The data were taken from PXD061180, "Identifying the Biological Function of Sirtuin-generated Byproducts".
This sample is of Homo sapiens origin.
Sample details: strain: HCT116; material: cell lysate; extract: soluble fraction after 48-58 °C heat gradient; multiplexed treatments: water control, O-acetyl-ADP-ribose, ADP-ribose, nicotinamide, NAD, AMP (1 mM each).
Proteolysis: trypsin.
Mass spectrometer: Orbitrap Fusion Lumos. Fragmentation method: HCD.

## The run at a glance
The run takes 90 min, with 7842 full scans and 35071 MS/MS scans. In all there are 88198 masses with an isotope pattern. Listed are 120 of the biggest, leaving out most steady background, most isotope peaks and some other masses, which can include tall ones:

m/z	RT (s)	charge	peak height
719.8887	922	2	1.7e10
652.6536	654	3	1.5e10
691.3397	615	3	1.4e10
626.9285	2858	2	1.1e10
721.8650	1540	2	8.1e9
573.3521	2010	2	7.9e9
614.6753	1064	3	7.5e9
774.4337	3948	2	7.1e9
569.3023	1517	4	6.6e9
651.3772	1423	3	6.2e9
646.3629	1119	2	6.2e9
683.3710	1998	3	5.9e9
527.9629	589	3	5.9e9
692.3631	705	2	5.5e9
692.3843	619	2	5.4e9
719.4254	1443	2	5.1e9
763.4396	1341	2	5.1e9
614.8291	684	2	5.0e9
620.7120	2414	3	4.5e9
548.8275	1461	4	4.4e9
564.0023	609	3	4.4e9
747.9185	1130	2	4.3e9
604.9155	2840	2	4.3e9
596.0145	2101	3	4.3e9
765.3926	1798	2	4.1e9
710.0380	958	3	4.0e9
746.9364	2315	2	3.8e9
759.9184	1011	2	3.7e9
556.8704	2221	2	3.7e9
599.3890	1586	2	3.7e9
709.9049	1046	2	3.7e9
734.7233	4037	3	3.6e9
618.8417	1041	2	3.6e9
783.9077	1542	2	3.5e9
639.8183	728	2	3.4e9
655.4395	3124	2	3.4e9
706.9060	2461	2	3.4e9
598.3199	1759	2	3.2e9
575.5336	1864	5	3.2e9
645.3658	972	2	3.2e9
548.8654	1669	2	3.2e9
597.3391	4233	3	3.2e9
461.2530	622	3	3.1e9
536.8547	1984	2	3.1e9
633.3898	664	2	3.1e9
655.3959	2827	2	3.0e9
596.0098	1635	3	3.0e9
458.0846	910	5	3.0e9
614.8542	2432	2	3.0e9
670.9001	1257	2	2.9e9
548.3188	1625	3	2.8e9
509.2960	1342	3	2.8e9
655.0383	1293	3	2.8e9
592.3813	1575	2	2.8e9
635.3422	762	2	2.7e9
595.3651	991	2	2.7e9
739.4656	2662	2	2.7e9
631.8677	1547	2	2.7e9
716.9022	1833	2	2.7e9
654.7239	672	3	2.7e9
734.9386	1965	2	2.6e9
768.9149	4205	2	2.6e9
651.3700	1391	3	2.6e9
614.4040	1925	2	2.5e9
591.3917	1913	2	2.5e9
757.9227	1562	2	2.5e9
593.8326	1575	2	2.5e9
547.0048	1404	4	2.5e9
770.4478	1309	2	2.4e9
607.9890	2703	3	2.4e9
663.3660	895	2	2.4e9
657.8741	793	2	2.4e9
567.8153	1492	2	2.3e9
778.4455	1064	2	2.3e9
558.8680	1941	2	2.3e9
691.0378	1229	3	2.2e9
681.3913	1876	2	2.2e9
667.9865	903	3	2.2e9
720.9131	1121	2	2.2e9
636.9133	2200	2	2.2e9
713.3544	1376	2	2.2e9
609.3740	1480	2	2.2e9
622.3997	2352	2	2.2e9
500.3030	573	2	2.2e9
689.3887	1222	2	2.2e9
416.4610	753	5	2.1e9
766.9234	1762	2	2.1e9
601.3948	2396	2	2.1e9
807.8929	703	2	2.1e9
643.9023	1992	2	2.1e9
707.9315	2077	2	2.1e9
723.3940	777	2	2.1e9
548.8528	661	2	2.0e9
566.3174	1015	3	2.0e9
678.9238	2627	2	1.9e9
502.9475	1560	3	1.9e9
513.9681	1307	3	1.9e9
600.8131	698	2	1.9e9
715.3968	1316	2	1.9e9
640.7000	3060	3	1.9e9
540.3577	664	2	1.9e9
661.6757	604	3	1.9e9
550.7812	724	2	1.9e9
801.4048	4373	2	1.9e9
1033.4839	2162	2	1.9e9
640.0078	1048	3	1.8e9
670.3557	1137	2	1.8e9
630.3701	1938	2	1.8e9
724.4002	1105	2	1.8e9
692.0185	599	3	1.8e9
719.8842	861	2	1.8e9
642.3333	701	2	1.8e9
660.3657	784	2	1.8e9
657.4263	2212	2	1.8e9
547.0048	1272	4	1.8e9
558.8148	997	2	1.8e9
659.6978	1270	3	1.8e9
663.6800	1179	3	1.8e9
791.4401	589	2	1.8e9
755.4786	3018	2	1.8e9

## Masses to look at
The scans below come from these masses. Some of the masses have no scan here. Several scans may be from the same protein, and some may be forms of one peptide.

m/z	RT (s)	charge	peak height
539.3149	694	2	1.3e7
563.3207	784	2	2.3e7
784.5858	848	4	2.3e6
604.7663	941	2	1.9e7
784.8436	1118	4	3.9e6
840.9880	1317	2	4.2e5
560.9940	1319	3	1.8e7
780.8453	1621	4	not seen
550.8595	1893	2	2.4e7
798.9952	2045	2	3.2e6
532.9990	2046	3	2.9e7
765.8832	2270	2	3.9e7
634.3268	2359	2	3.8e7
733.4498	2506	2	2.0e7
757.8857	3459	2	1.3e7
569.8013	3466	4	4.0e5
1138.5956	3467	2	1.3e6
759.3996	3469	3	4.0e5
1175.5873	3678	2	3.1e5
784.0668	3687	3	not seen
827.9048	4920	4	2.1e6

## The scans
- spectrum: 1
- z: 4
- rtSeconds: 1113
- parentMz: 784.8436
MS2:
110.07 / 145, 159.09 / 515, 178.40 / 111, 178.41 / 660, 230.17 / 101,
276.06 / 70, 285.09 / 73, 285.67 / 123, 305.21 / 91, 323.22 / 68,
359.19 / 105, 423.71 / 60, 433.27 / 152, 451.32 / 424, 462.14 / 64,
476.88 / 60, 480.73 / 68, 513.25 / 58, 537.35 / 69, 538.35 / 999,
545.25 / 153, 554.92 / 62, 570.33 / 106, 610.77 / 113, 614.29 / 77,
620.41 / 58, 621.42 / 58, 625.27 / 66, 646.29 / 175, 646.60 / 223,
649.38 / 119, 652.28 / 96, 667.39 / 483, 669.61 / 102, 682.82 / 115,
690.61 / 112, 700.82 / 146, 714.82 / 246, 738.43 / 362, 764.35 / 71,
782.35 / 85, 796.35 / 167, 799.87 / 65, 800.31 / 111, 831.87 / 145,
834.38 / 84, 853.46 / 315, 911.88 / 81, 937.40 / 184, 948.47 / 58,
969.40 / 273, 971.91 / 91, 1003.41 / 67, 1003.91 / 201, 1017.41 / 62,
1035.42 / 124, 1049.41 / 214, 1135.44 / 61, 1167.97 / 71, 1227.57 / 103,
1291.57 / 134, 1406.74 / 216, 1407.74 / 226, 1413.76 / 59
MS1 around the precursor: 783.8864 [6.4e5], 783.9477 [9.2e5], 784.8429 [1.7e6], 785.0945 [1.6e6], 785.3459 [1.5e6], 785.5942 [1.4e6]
Best match: [+304.2071]-QHM[+15.9949]ENEMAHYAC[+57.0215]DC[+57.0215]WDAESK[+304.2071]
Estimated probability: 99%
Protein: Glycine--tRNA ligase (GARS1, P41250)
Fragment assignments: imm(H) = 110.07 | imm(W) = 159.09 | int(C[+57.0215]D) = 276.06 | b_2^2 = 285.67 | tag ion = 305.21 | b_3^2 = 359.19 | b_4^2 = 423.71 | b_1 = 433.27 | y_1 = 451.32 | int(DC[+57.0215]W) = 462.14 | b_9^3 = 476.88 | b_5^2 = 480.73 | y_2 = 538.35 | b_6^2 = 545.25 | b_11^3 = 554.92 | b_2 = 570.33 | b_7^2 = 610.77 | b_8^2 = 646.29 | b_13^3 = 646.60 | y_3-18 = 649.38 | y_3 = 667.39 | b_9^2 = 714.82 | y_4 = 738.43 | b_10^2 = 796.35 | b_16^3 = 800.31 | b_11^2 = 831.87 | y_5 = 853.46 | b_12^2 = 911.88 | b_13^2 = 969.40 | b_14^2 = 1049.41 | b_8-64 = 1227.57 | b_8 = 1291.57

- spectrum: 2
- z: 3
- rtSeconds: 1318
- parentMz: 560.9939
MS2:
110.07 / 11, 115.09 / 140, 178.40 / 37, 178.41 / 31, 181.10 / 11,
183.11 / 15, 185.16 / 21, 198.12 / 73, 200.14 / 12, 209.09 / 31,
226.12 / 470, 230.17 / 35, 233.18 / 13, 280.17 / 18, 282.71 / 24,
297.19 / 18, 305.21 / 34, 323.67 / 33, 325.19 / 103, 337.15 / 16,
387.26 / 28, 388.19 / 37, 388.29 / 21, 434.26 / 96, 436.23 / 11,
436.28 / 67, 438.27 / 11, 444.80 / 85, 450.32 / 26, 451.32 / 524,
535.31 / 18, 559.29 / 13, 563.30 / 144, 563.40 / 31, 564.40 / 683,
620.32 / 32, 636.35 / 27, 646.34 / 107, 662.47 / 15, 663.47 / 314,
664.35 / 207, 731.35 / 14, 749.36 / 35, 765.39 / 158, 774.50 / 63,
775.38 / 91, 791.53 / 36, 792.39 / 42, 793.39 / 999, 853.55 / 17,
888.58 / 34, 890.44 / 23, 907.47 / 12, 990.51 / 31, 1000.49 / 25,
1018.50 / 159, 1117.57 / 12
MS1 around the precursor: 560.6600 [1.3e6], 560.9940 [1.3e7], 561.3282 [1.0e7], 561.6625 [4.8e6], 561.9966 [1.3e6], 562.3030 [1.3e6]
Best match: [+304.2071]-EETEPQVLK[+304.2071]
Estimated probability: 99%
Protein: tRNA (guanine(6)-N(2))-methyltransferase THUMP3 (THUMPD3, Q9BV44)
Fragment assignments: int(PQ-28) = 198.12 | int(PQ) = 226.12 | y_2^2 = 282.71 | tag ion = 305.21 | int(PQV) = 325.19 | b_1 = 434.26 | y_5-17^2 = 436.28 | int(PQVL) = 438.27 | y_5^2 = 444.80 | y_1 = 451.32 | a_2 = 535.31 | b_2 = 563.30 | y_2 = 564.40 | a_3 = 636.35 | b_3-18 = 646.34 | y_3 = 663.47 | b_3 = 664.35 | a_4 = 765.39 | y_4-17 = 774.50 | b_4-18 = 775.38 | y_4 = 791.53 | b_4 = 793.39 | y_5 = 888.58 | b_5 = 890.44 | a_6 = 990.51 | b_6-18 = 1000.49 | b_6 = 1018.50 | b_7 = 1117.57

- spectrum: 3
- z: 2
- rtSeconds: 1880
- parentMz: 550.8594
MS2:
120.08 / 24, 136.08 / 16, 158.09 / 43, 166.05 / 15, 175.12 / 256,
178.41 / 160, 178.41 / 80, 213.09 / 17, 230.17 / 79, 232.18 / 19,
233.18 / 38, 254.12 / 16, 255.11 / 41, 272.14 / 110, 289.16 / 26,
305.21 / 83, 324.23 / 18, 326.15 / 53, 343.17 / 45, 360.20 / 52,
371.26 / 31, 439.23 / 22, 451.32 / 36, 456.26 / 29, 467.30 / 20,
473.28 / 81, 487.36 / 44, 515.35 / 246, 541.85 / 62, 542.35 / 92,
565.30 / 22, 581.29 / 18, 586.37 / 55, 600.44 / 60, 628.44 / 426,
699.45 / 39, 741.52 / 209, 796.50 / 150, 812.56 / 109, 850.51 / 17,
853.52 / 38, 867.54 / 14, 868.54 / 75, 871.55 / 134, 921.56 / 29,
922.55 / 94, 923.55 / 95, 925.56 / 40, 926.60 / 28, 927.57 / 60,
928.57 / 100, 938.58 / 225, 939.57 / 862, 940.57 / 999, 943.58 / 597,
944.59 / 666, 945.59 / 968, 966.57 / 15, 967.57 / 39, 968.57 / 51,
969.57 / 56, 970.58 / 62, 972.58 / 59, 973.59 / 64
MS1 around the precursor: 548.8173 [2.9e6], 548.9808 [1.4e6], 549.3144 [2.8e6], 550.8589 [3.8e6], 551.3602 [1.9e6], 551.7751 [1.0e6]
Best match: [+304.2071]-PLILANR
Estimated probability: 90%
Fragment assignments: y_1-17 = 158.09 | y_1 = 175.12 | y_2-17 = 272.14 | y_2 = 289.16 | tag ion = 305.21 | y_3-17 = 343.17 | y_3 = 360.20 | y_4-17 = 456.26 | y_4 = 473.28 | a_2 = 487.36 | b_2 = 515.35 | precursor-18^2 = 541.85 | precursor-17^2 = 542.35 | y_5 = 586.37 | a_3 = 600.44 | b_3 = 628.44 | y_6 = 699.45 | b_4 = 741.52 | b_5 = 812.56 | b_6 = 926.60

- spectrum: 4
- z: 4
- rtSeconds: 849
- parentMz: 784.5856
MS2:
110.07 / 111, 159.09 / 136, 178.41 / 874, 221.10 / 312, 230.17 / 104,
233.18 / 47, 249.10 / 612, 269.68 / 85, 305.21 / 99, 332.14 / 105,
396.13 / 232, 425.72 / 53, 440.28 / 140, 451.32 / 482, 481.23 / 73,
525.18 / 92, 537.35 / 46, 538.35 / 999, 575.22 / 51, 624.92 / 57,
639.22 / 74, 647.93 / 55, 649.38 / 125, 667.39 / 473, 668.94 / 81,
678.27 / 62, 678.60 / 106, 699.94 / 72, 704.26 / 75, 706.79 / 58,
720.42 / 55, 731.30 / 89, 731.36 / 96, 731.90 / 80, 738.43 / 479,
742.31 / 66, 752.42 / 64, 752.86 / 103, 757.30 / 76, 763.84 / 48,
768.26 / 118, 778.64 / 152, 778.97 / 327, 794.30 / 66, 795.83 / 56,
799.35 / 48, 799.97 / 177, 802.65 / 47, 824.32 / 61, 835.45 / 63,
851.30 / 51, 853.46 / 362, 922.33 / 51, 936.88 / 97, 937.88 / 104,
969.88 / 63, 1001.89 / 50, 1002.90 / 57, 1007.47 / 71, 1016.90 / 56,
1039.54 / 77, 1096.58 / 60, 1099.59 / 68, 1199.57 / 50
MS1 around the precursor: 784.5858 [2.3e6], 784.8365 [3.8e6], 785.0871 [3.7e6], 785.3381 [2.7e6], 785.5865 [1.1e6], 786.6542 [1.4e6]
Best match: FRQHMENEM[+15.9949]AHYAC[+57.0215]DC[+57.0215]WDAESK[+304.2071]
Estimated probability: 45%
Alternatives: FRQHM[+15.9949]ENEMAHYAC[+57.0215]DC[+57.0215]WDAESK[+304.2071] (45%)
The doubt is over which residue is modified.
Protein: Glycine--tRNA ligase (GARS1, P41250)
Fragment assignments (top candidate): imm(H) = 110.07 | imm(W) = 159.09 | y_2^2 = 269.68 | tag ion = 305.21 | y_1 = 451.32 | y_2 = 538.35 | y_3-18 = 649.38 | y_3 = 667.39 | y_4-18 = 720.42 | y_4 = 738.43 | b_12^2 = 795.83 | b_18^3 = 799.97 | y_5-18 = 835.45 | y_5 = 853.46 | y_6 = 1039.54 | y_7 = 1199.57

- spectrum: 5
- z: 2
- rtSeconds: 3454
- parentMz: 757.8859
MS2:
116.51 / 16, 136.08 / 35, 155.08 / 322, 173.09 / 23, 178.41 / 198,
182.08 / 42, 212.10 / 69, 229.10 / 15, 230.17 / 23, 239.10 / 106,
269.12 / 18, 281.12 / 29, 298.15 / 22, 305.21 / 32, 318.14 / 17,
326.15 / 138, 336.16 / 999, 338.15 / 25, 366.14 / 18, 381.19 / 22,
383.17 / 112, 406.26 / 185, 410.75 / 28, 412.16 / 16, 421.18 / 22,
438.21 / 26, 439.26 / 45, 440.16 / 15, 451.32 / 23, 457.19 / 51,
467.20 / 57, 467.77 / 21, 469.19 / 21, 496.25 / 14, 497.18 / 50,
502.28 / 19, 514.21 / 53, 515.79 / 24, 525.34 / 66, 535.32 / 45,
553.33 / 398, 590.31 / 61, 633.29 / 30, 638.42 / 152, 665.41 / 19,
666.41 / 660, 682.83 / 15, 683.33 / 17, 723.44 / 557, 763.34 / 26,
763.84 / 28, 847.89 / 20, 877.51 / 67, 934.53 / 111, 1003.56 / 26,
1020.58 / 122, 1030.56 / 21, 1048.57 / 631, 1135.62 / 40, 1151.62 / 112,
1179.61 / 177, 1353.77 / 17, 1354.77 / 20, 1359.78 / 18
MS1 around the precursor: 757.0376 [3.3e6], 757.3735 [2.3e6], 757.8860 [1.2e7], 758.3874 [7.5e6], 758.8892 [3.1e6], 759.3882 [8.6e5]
Best match: [+304.2071]-TFIGPGGNMPGY
Estimated probability: 99%
Protein: Glycine--tRNA ligase (GARS1, P41250)
Fragment assignments: imm(Y) = 136.08 | int(GP) = 155.08 | y_1 = 182.08 | int(GPG) = 212.10 | int(MP) = 229.10 | y_2 = 239.10 | int(GPGG) = 269.12 | tag ion = 305.21 | y_3-18 = 318.14 | int(PGGN) = 326.15 | y_3 = 336.16 | b_1 = 406.26 | int(PGGNM) = 457.19 | y_4 = 467.20 | a_2 = 525.34 | b_2-18 = 535.32 | b_2 = 553.33 | a_3 = 638.42 | b_3 = 666.41 | b_4 = 723.44 | b_6 = 877.51 | b_7 = 934.53 | a_8 = 1020.58 | b_8-18 = 1030.56 | b_8 = 1048.57 | a_9 = 1151.62 | b_9 = 1179.61

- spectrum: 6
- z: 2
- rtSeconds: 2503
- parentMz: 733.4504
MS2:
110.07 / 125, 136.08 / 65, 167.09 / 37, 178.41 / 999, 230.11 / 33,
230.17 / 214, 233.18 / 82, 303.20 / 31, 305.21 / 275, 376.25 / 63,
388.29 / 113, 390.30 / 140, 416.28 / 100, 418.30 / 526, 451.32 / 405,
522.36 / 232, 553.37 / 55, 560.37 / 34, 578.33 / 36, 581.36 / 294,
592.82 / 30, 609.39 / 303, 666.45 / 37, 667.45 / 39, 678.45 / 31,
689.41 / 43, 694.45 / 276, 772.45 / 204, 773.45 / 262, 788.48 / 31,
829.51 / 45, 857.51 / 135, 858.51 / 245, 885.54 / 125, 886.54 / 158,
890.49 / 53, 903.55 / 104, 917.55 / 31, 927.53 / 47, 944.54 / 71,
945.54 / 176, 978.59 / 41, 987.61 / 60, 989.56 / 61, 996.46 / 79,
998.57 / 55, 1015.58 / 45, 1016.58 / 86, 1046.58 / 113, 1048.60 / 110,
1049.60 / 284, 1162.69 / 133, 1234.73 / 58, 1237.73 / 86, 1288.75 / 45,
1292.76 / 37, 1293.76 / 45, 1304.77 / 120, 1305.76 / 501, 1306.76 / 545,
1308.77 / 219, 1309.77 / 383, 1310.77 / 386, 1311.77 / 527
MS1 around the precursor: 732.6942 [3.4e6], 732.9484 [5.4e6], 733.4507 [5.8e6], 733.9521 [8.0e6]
Best match: [+304.2071]-LYLYSAK[+304.2071]
Estimated probability: 99%
Protein: Glycine--tRNA ligase (GARS1, P41250)
Fragment assignments: imm(Y) = 136.08 | tag ion = 305.21 | a_1 = 390.30 | b_1 = 418.30 | y_1 = 451.32 | y_2 = 522.36 | a_2 = 553.37 | b_2 = 581.36 | y_3 = 609.39 | a_3 = 666.45 | b_3 = 694.45 | y_4 = 772.45 | a_4 = 829.51 | b_4 = 857.51 | y_5 = 885.54 | b_5 = 944.54 | b_6 = 1015.58 | y_6 = 1048.60

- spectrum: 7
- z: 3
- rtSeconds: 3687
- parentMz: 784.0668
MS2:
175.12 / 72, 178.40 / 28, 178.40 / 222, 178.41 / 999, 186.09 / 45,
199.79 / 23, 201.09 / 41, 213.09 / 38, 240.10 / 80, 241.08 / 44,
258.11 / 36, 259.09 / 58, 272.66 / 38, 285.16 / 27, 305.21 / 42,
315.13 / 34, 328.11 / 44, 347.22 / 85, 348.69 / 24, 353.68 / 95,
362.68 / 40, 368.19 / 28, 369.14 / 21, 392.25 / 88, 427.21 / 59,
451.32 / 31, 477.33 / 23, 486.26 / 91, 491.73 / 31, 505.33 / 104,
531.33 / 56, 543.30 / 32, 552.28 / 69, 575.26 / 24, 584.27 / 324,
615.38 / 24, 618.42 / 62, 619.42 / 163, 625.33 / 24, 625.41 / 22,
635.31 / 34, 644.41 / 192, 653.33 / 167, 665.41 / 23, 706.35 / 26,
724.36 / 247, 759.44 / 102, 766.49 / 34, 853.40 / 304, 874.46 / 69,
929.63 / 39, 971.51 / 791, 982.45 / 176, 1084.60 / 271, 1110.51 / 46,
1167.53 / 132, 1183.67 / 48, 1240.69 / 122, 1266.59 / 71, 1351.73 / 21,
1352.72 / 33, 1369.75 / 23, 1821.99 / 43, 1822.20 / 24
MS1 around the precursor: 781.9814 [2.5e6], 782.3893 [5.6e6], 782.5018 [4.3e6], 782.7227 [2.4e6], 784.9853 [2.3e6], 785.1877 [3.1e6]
Best match: [+304.2071]-SC[+57.0215]TAEEQGVLPDDLSGVIR
Estimated probability: 99%
Protein: Guanine nucleotide-binding protein G(i) subunit alpha-2 (GNAI2, P04899)
Fragment assignments: y_1 = 175.12 | int(QG) = 186.09 | int(AE) = 201.09 | int(PD) = 213.09 | int(EQ-18) = 240.10 | int(EE-18) = 241.08 | int(EQ) = 258.11 | int(EE) = 259.09 | int(QGV) = 285.16 | tag ion = 305.21 | int(EQG) = 315.13 | int(PDD) = 328.11 | b_1 = 392.25 | y_9^2 = 486.26 | y_5 = 531.33 | b_2 = 552.28 | a_3 = 625.33 | b_3-18 = 635.31 | y_6 = 644.41 | b_3 = 653.33 | b_4-18 = 706.35 | b_4 = 724.36 | y_7 = 759.44 | b_5 = 853.40 | y_8 = 874.46 | y_9 = 971.51 | b_6 = 982.45 | y_10 = 1084.60 | b_7 = 1110.51 | b_8 = 1167.53 | y_11 = 1183.67 | y_12 = 1240.69 | b_9 = 1266.59 | y_13-17 = 1351.73 | y_13-17 iso1 = 1352.72

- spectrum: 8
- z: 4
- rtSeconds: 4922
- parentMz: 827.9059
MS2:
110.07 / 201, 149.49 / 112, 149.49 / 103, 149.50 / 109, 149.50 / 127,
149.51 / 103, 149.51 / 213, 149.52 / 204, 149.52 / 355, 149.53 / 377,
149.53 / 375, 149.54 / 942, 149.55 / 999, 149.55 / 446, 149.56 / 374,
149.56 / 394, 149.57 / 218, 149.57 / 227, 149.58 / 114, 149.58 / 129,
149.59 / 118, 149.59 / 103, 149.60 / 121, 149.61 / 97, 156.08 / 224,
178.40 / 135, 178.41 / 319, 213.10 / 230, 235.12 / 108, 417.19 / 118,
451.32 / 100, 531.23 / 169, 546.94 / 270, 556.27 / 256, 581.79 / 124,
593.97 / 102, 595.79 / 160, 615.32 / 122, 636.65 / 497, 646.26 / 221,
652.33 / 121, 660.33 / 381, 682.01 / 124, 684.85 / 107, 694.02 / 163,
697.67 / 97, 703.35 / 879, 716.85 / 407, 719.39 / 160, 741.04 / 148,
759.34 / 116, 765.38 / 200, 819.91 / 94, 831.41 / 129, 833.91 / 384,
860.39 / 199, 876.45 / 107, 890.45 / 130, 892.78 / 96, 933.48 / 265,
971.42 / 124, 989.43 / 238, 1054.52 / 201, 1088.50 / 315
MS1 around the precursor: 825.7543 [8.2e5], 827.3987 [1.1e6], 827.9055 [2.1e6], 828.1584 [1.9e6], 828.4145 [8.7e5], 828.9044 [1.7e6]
Best match: [+304.2071]-EEITM[+15.9949]EHLEPHLQAEIVETIDNGFGH
Estimated probability: 99%
Protein: Torsin-3A (TOR3A, Q9H497)
Fragment assignments: imm(H) = 110.07 | y_1 = 156.08 | y_2 = 213.10 | int(PH) = 235.12 | y_4 = 417.19 | y_5 = 531.23 | b_11^3 = 556.27 | b_12^3 = 593.97 | b_7^2 = 595.79 | b_13^3 = 636.65 | y_6 = 646.26 | b_8^2 = 652.33 | b_14^3 = 660.33 | b_15^3 = 703.35 | b_9^2 = 716.85 | b_16^3 = 741.04 | y_7 = 759.34 | b_10^2 = 765.38 | b_11^2 = 833.91 | y_8 = 860.39 | b_12^2 = 890.45 | y_9-18 = 971.42 | y_9 = 989.43 | b_15^2 = 1054.52 | y_10 = 1088.50

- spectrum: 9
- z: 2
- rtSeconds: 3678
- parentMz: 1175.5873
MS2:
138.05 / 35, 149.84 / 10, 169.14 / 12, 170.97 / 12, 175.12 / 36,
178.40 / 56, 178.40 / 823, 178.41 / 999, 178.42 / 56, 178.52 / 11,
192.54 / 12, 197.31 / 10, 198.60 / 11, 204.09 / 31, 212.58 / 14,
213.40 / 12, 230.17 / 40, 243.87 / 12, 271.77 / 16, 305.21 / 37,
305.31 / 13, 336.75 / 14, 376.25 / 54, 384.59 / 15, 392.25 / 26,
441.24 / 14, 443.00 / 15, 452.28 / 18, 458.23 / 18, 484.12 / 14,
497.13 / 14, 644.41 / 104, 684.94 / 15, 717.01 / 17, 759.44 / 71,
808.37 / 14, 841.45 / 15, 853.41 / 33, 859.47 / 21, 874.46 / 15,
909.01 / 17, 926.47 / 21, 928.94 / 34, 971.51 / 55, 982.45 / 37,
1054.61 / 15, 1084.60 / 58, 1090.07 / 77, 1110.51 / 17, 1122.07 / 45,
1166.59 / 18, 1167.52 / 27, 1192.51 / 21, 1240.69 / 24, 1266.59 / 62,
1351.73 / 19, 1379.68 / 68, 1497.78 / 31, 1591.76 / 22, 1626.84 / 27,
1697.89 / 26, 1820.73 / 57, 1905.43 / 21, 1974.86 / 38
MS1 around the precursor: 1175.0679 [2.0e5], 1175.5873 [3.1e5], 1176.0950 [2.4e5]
The same neutral mass as scan 7, at another charge and at about the same time. The peaks in common include scan 7's b_9, y_1, y_6, y_7, y_8, y_9, y_10 and y_12.
Best match: [+304.2071]-SC[+57.0215]TAEEQGVLPDDLSGVIR
Estimated probability: 90%
Protein: Guanine nucleotide-binding protein G(i) subunit alpha-2 (GNAI2, P04899)
Fragment assignments: y_1 = 175.12 | tag ion = 305.21 | b_1 = 392.25 | y_6 = 644.41 | y_7 = 759.44 | b_5 = 853.41 | y_8 = 874.46 | y_9 = 971.51 | b_6 = 982.45 | y_10 = 1084.60 | b_7 = 1110.51 | precursor-18^2 = 1166.59 | b_8 = 1167.52 | y_12 = 1240.69 | b_9 = 1266.59 | y_13-17 = 1351.73 | b_10 = 1379.68 | y_14 = 1497.78 | b_12 = 1591.76 | y_15 = 1626.84 | y_16 = 1697.89

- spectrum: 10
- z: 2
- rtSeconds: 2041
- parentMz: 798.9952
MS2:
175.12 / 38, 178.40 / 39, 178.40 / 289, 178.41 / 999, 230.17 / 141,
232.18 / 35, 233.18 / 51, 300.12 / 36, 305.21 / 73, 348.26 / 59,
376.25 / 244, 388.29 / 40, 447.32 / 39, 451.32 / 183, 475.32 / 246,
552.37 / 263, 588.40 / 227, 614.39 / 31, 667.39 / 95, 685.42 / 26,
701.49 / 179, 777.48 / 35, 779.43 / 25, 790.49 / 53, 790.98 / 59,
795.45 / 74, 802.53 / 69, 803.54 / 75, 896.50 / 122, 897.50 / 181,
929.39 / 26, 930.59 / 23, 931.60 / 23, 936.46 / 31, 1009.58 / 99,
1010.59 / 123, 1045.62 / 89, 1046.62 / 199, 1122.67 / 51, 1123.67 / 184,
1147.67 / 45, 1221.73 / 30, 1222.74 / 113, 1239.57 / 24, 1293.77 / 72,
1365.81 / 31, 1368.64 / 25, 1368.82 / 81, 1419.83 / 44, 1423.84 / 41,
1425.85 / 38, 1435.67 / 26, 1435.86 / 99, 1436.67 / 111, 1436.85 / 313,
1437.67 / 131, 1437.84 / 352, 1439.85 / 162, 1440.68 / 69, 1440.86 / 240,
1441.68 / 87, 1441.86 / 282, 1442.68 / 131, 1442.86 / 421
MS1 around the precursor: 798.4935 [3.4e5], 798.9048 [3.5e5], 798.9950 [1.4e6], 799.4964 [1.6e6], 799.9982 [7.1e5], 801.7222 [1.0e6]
Best match: [+304.2071]-AVLLTQDTK[+304.2071]
Estimated probability: 99%
Protein: tRNA (guanine(6)-N(2))-methyltransferase THUMP3 (THUMPD3, Q9BV44)
Fragment assignments: tag ion = 305.21 | a_1 = 348.26 | b_1 = 376.25 | a_2 = 447.32 | y_1 = 451.32 | b_2 = 475.32 | y_2 = 552.37 | b_3 = 588.40 | y_3 = 667.39 | b_4 = 701.49 | y_4 = 795.45 | b_5 = 802.53 | y_5 = 896.50 | b_6 = 930.59 | b_6 iso1 = 931.60 | y_6 = 1009.58 | y_6 iso1 = 1010.59 | b_7 = 1045.62 | y_7 = 1122.67 | y_8 = 1221.73

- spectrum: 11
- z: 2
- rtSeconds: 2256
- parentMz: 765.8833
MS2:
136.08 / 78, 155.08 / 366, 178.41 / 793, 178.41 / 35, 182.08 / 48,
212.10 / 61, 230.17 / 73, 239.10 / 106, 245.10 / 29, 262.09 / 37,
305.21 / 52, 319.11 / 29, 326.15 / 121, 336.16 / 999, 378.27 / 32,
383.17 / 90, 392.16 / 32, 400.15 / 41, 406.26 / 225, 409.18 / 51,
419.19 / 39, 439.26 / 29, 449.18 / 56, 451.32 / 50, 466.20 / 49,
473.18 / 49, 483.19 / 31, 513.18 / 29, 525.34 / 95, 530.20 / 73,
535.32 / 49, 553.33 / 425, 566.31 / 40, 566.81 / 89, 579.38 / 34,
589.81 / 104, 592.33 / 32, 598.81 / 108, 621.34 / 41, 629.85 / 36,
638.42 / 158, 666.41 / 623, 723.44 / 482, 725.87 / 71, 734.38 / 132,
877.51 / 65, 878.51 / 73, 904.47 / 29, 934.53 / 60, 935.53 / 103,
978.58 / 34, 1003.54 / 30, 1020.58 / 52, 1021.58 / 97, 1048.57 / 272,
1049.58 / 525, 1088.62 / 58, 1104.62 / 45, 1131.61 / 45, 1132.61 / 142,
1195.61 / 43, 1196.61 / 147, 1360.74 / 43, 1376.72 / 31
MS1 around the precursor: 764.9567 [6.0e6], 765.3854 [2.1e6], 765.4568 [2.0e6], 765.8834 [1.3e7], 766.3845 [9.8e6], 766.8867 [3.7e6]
Against scan 5, the neutral mass is about 15.99 Da heavier. The peaks in common include scan 5's b_3, b_4, b_6, b_7, b_8, y_1, y_2 and y_3. Moved by the same mass: scan 5's b_9 to 1195.61, y_4 to 483.19.
Best match: [+304.2071]-TFIGPGGNM[+15.9949]PGY
Estimated probability: 99%
Protein: Glycine--tRNA ligase (GARS1, P41250)
Fragment assignments: imm(Y) = 136.08 | int(GP) = 155.08 | y_1 = 182.08 | int(GPG) = 212.10 | y_2 = 239.10 | int(M[+15.9949]P) = 245.10 | int(NM[+15.9949]) = 262.09 | tag ion = 305.21 | int(GNM[+15.9949]) = 319.11 | int(PGGN) = 326.15 | y_3 = 336.16 | a_1 = 378.27 | b_1 = 406.26 | y_4-64 = 419.19 | int(PGGNM[+15.9949]) = 473.18 | y_4 = 483.19 | a_2 = 525.34 | b_2-18 = 535.32 | b_2 = 553.33 | a_3 = 638.42 | b_3 = 666.41 | b_4 = 723.44 | b_6 = 877.51 | b_6 iso1 = 878.51 | b_7 = 934.53 | a_8 = 1020.58 | b_8 = 1048.57 | b_9-64 = 1131.61 | b_9 = 1195.61

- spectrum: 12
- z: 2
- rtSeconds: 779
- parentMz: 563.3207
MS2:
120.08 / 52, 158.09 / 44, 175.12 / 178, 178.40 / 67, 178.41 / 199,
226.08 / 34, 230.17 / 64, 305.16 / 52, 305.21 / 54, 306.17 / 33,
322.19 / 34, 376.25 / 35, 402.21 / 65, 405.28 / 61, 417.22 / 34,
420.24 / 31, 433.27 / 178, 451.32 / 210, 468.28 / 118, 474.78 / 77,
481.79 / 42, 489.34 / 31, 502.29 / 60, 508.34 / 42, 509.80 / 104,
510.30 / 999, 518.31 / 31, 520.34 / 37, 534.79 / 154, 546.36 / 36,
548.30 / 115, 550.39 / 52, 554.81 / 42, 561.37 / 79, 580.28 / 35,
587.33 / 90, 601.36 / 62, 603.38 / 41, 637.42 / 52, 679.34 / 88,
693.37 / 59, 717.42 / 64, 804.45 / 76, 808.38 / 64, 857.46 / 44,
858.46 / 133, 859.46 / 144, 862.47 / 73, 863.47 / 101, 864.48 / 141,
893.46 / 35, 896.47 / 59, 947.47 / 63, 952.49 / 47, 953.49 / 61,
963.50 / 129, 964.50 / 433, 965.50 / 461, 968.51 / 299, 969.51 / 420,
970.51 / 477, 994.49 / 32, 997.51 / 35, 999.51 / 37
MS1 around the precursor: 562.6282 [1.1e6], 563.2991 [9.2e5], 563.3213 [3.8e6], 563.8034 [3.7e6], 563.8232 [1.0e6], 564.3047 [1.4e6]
Best match: [+304.2071]-QIGNSFR
Estimated probability: 75%
Protein: Glycine--tRNA ligase (GARS1, P41250), if the peptide is right
Fragment assignments: imm(F) = 120.08 | y_1-17 = 158.09 | y_1 = 175.12 | y_2-17 = 305.16 | tag ion = 305.21 | y_2 = 322.19 | a_1 = 405.28 | b_1 = 433.27 | b_2 = 546.36 | precursor-17^2 = 554.81 | y_5 = 580.28 | b_3 = 603.38 | y_6 = 693.37 | b_4 = 717.42 | b_5 = 804.45

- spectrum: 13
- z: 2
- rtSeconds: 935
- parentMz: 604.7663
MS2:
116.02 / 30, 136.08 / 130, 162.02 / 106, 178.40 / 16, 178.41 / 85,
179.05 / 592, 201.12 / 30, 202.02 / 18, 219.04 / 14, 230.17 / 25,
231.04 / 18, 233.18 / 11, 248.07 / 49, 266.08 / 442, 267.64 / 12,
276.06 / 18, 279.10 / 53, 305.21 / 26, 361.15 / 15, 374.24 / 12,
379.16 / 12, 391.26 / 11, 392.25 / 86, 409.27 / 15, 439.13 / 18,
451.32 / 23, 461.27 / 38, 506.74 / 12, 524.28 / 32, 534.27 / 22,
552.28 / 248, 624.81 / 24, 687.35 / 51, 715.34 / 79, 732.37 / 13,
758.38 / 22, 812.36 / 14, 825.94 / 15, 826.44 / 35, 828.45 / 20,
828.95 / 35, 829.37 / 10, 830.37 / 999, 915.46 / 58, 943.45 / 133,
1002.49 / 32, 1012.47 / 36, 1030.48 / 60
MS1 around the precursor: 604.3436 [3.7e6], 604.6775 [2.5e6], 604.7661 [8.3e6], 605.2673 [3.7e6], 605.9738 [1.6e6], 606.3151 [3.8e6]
Best match: [+304.2071]-SC[+57.0215]YDLSC[+57.0215]
Estimated probability: 99%
Protein: Glycine--tRNA ligase (GARS1, P41250)
Fragment assignments: imm(Y) = 136.08 | y_1 = 179.05 | int(LS) = 201.12 | y_2-18 = 248.07 | y_2 = 266.08 | int(YD) = 279.10 | tag ion = 305.21 | y_3-18 = 361.15 | y_3 = 379.16 | b_1 = 392.25 | int(C[+57.0215]YD) = 439.13 | a_2 = 524.28 | b_2-18 = 534.27 | b_2 = 552.28 | a_3 = 687.35 | b_3 = 715.34 | b_4-18 = 812.36 | b_4 = 830.37 | a_5 = 915.46 | b_5 = 943.45 | a_6 = 1002.49 | b_6-18 = 1012.47 | b_6 = 1030.48

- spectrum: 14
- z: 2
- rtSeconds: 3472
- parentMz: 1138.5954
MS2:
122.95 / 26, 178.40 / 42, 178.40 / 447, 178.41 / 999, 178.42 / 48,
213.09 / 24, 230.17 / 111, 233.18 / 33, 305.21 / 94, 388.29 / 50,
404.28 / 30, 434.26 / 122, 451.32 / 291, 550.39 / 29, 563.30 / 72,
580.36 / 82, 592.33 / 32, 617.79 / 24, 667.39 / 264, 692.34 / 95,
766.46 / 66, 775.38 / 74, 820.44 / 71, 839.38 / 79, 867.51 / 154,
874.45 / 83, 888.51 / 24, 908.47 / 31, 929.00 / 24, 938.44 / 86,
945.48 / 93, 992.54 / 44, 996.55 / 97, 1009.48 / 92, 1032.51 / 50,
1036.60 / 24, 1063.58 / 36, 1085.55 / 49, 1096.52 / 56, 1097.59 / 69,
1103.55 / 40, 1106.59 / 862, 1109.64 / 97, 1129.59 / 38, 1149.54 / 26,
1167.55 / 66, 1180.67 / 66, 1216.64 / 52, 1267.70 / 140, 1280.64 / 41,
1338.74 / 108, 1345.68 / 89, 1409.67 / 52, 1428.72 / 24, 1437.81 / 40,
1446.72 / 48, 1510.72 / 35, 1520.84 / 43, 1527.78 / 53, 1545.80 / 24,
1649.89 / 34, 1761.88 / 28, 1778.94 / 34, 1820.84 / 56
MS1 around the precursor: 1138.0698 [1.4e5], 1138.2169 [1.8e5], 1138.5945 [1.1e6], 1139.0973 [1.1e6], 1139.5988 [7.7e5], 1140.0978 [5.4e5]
Best match: [+304.2071]-EEEM[+15.9949]VASALETVSEK[+304.2071]
Estimated probability: 99%
Protein: Vacuolar protein-sorting-associated protein 36 (VPS36, Q86VN1)
Fragment assignments: tag ion = 305.21 | b_1 = 434.26 | y_1 = 451.32 | b_2 = 563.30 | y_2 = 580.36 | y_3 = 667.39 | b_3 = 692.34 | y_4 = 766.46 | b_4-64 = 775.38 | b_4 = 839.38 | y_5 = 867.51 | b_5-64 = 874.45 | b_5 = 938.44 | b_6-64 = 945.48 | y_6 = 996.55 | b_6 = 1009.48 | b_7-64 = 1032.51 | b_7 = 1096.52 | b_8-64 = 1103.55 | precursor-64^2 = 1106.59 | y_7 = 1109.64 | precursor-18^2 = 1129.59 | b_8-18 = 1149.54 | b_8 = 1167.55 | y_8 = 1180.67 | b_9-64 = 1216.64 | y_9 = 1267.70 | b_9 = 1280.64 | y_10 = 1338.74 | b_10-64 = 1345.68 | b_10 = 1409.67 | y_11 = 1437.81 | b_11-64 = 1446.72 | b_11 = 1510.72 | y_12-64 = 1520.84 | b_12-64 = 1545.80 | y_13-64 = 1649.89 | b_14-64 = 1761.88 | y_14-64 = 1778.94

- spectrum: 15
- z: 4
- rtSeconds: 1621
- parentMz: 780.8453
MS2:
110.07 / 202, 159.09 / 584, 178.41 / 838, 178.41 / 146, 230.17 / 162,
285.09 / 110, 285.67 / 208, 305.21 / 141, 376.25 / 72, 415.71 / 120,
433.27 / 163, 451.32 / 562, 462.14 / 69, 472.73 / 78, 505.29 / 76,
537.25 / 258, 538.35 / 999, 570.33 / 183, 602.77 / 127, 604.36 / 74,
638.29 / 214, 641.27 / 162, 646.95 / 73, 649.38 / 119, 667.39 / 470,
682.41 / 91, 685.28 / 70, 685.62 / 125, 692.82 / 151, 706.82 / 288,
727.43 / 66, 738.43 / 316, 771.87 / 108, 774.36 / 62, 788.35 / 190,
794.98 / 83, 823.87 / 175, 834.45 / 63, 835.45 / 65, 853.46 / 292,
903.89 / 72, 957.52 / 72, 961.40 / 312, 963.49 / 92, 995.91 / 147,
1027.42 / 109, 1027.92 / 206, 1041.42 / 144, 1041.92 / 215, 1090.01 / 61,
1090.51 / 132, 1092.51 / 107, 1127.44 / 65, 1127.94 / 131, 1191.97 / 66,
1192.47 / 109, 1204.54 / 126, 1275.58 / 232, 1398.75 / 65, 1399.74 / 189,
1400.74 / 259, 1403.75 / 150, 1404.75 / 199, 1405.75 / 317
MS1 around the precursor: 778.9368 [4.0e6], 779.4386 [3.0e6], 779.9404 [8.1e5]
Against scan 1, the neutral mass is about 15.99 Da lighter. Shared peaks include that scan's b_1, b_2, b_2^2, y_1, y_2, y_3, y_4 and y_5. Moved by the same mass, divided by the ion's charge: that scan's b_4^2 to 415.71, b_5^2 to 472.73, b_6^2 to 537.25, b_7^2 to 602.77, b_8 to 1275.58.
Best match: [+304.2071]-QHMENEMAHYAC[+57.0215]DC[+57.0215]WDAESK[+304.2071]
Estimated probability: 99%
Protein: Glycine--tRNA ligase (GARS1, P41250)
Fragment assignments: imm(H) = 110.07 | imm(W) = 159.09 | b_2^2 = 285.67 | tag ion = 305.21 | b_4^2 = 415.71 | b_1 = 433.27 | y_1 = 451.32 | int(DC[+57.0215]W) = 462.14 | b_5^2 = 472.73 | b_6^2 = 537.25 | y_2 = 538.35 | b_2 = 570.33 | b_7^2 = 602.77 | b_8^2 = 638.29 | b_13^3 = 641.27 | y_3-18 = 649.38 | y_3 = 667.39 | b_9^2 = 706.82 | y_4 = 738.43 | b_10^2 = 788.35 | b_16^3 = 794.98 | b_11^2 = 823.87 | y_5-18 = 835.45 | y_5 = 853.46 | b_12^2 = 903.89 | b_13^2 = 961.40 | b_14^2 = 1041.42 | b_14^2 iso1 = 1041.92 | b_16^2 = 1191.97 | b_16^2 iso1 = 1192.47 | b_7 = 1204.54 | b_8 = 1275.58

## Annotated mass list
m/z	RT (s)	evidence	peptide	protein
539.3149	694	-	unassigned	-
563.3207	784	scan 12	[+304.2071]-QIGNSFR (uncertain)	GARS1, if the peptide is right
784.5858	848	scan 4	FRQHMENEM[+15.9949]AHYAC[+57.0215]DC[+57.0215]WDAESK[+304.2071] (site uncertain)	GARS1
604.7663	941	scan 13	[+304.2071]-SC[+57.0215]YDLSC[+57.0215]	GARS1
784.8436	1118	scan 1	[+304.2071]-QHM[+15.9949]ENEMAHYAC[+57.0215]DC[+57.0215]WDAESK[+304.2071]	GARS1
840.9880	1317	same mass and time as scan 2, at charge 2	[+304.2071]-EETEPQVLK[+304.2071]	THUMPD3
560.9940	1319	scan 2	[+304.2071]-EETEPQVLK[+304.2071]	THUMPD3
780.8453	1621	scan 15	[+304.2071]-QHMENEMAHYAC[+57.0215]DC[+57.0215]WDAESK[+304.2071]	GARS1
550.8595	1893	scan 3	[+304.2071]-PLILANR	-
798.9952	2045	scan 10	[+304.2071]-AVLLTQDTK[+304.2071]	THUMPD3
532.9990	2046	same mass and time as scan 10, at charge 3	[+304.2071]-AVLLTQDTK[+304.2071]	THUMPD3
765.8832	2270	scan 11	[+304.2071]-TFIGPGGNM[+15.9949]PGY	GARS1
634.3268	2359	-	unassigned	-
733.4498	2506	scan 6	[+304.2071]-LYLYSAK[+304.2071]	GARS1
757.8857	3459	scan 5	[+304.2071]-TFIGPGGNMPGY	GARS1
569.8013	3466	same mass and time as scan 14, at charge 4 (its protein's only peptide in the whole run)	[+304.2071]-EEEM[+15.9949]VASALETVSEK[+304.2071]	VPS36 (rests on one peptide)
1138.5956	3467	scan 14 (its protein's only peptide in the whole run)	[+304.2071]-EEEM[+15.9949]VASALETVSEK[+304.2071]	VPS36 (rests on one peptide)
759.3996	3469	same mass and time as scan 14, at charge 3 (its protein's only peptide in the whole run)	[+304.2071]-EEEM[+15.9949]VASALETVSEK[+304.2071]	VPS36 (rests on one peptide)
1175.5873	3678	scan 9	[+304.2071]-SC[+57.0215]TAEEQGVLPDDLSGVIR	GNAI2
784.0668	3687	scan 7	[+304.2071]-SC[+57.0215]TAEEQGVLPDDLSGVIR	GNAI2
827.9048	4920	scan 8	[+304.2071]-EEITM[+15.9949]EHLEPHLQAEIVETIDNGFGH	TOR3A

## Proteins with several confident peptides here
- Scans 1, 4, 5, 6, 11, 13 and 15: 5 peptides of Glycine--tRNA ligase (GARS1, P41250). These scans cover residues 284-295, 373-379, 429-450 and 465-471 of its 739 residues. Scan 12 may belong here too.
- Scans 2 and 10: 2 peptides of tRNA (guanine(6)-N(2))-methyltransferase THUMP3 (THUMPD3, Q9BV44). These scans cover residues 218-226 and 441-449 of its 507 residues.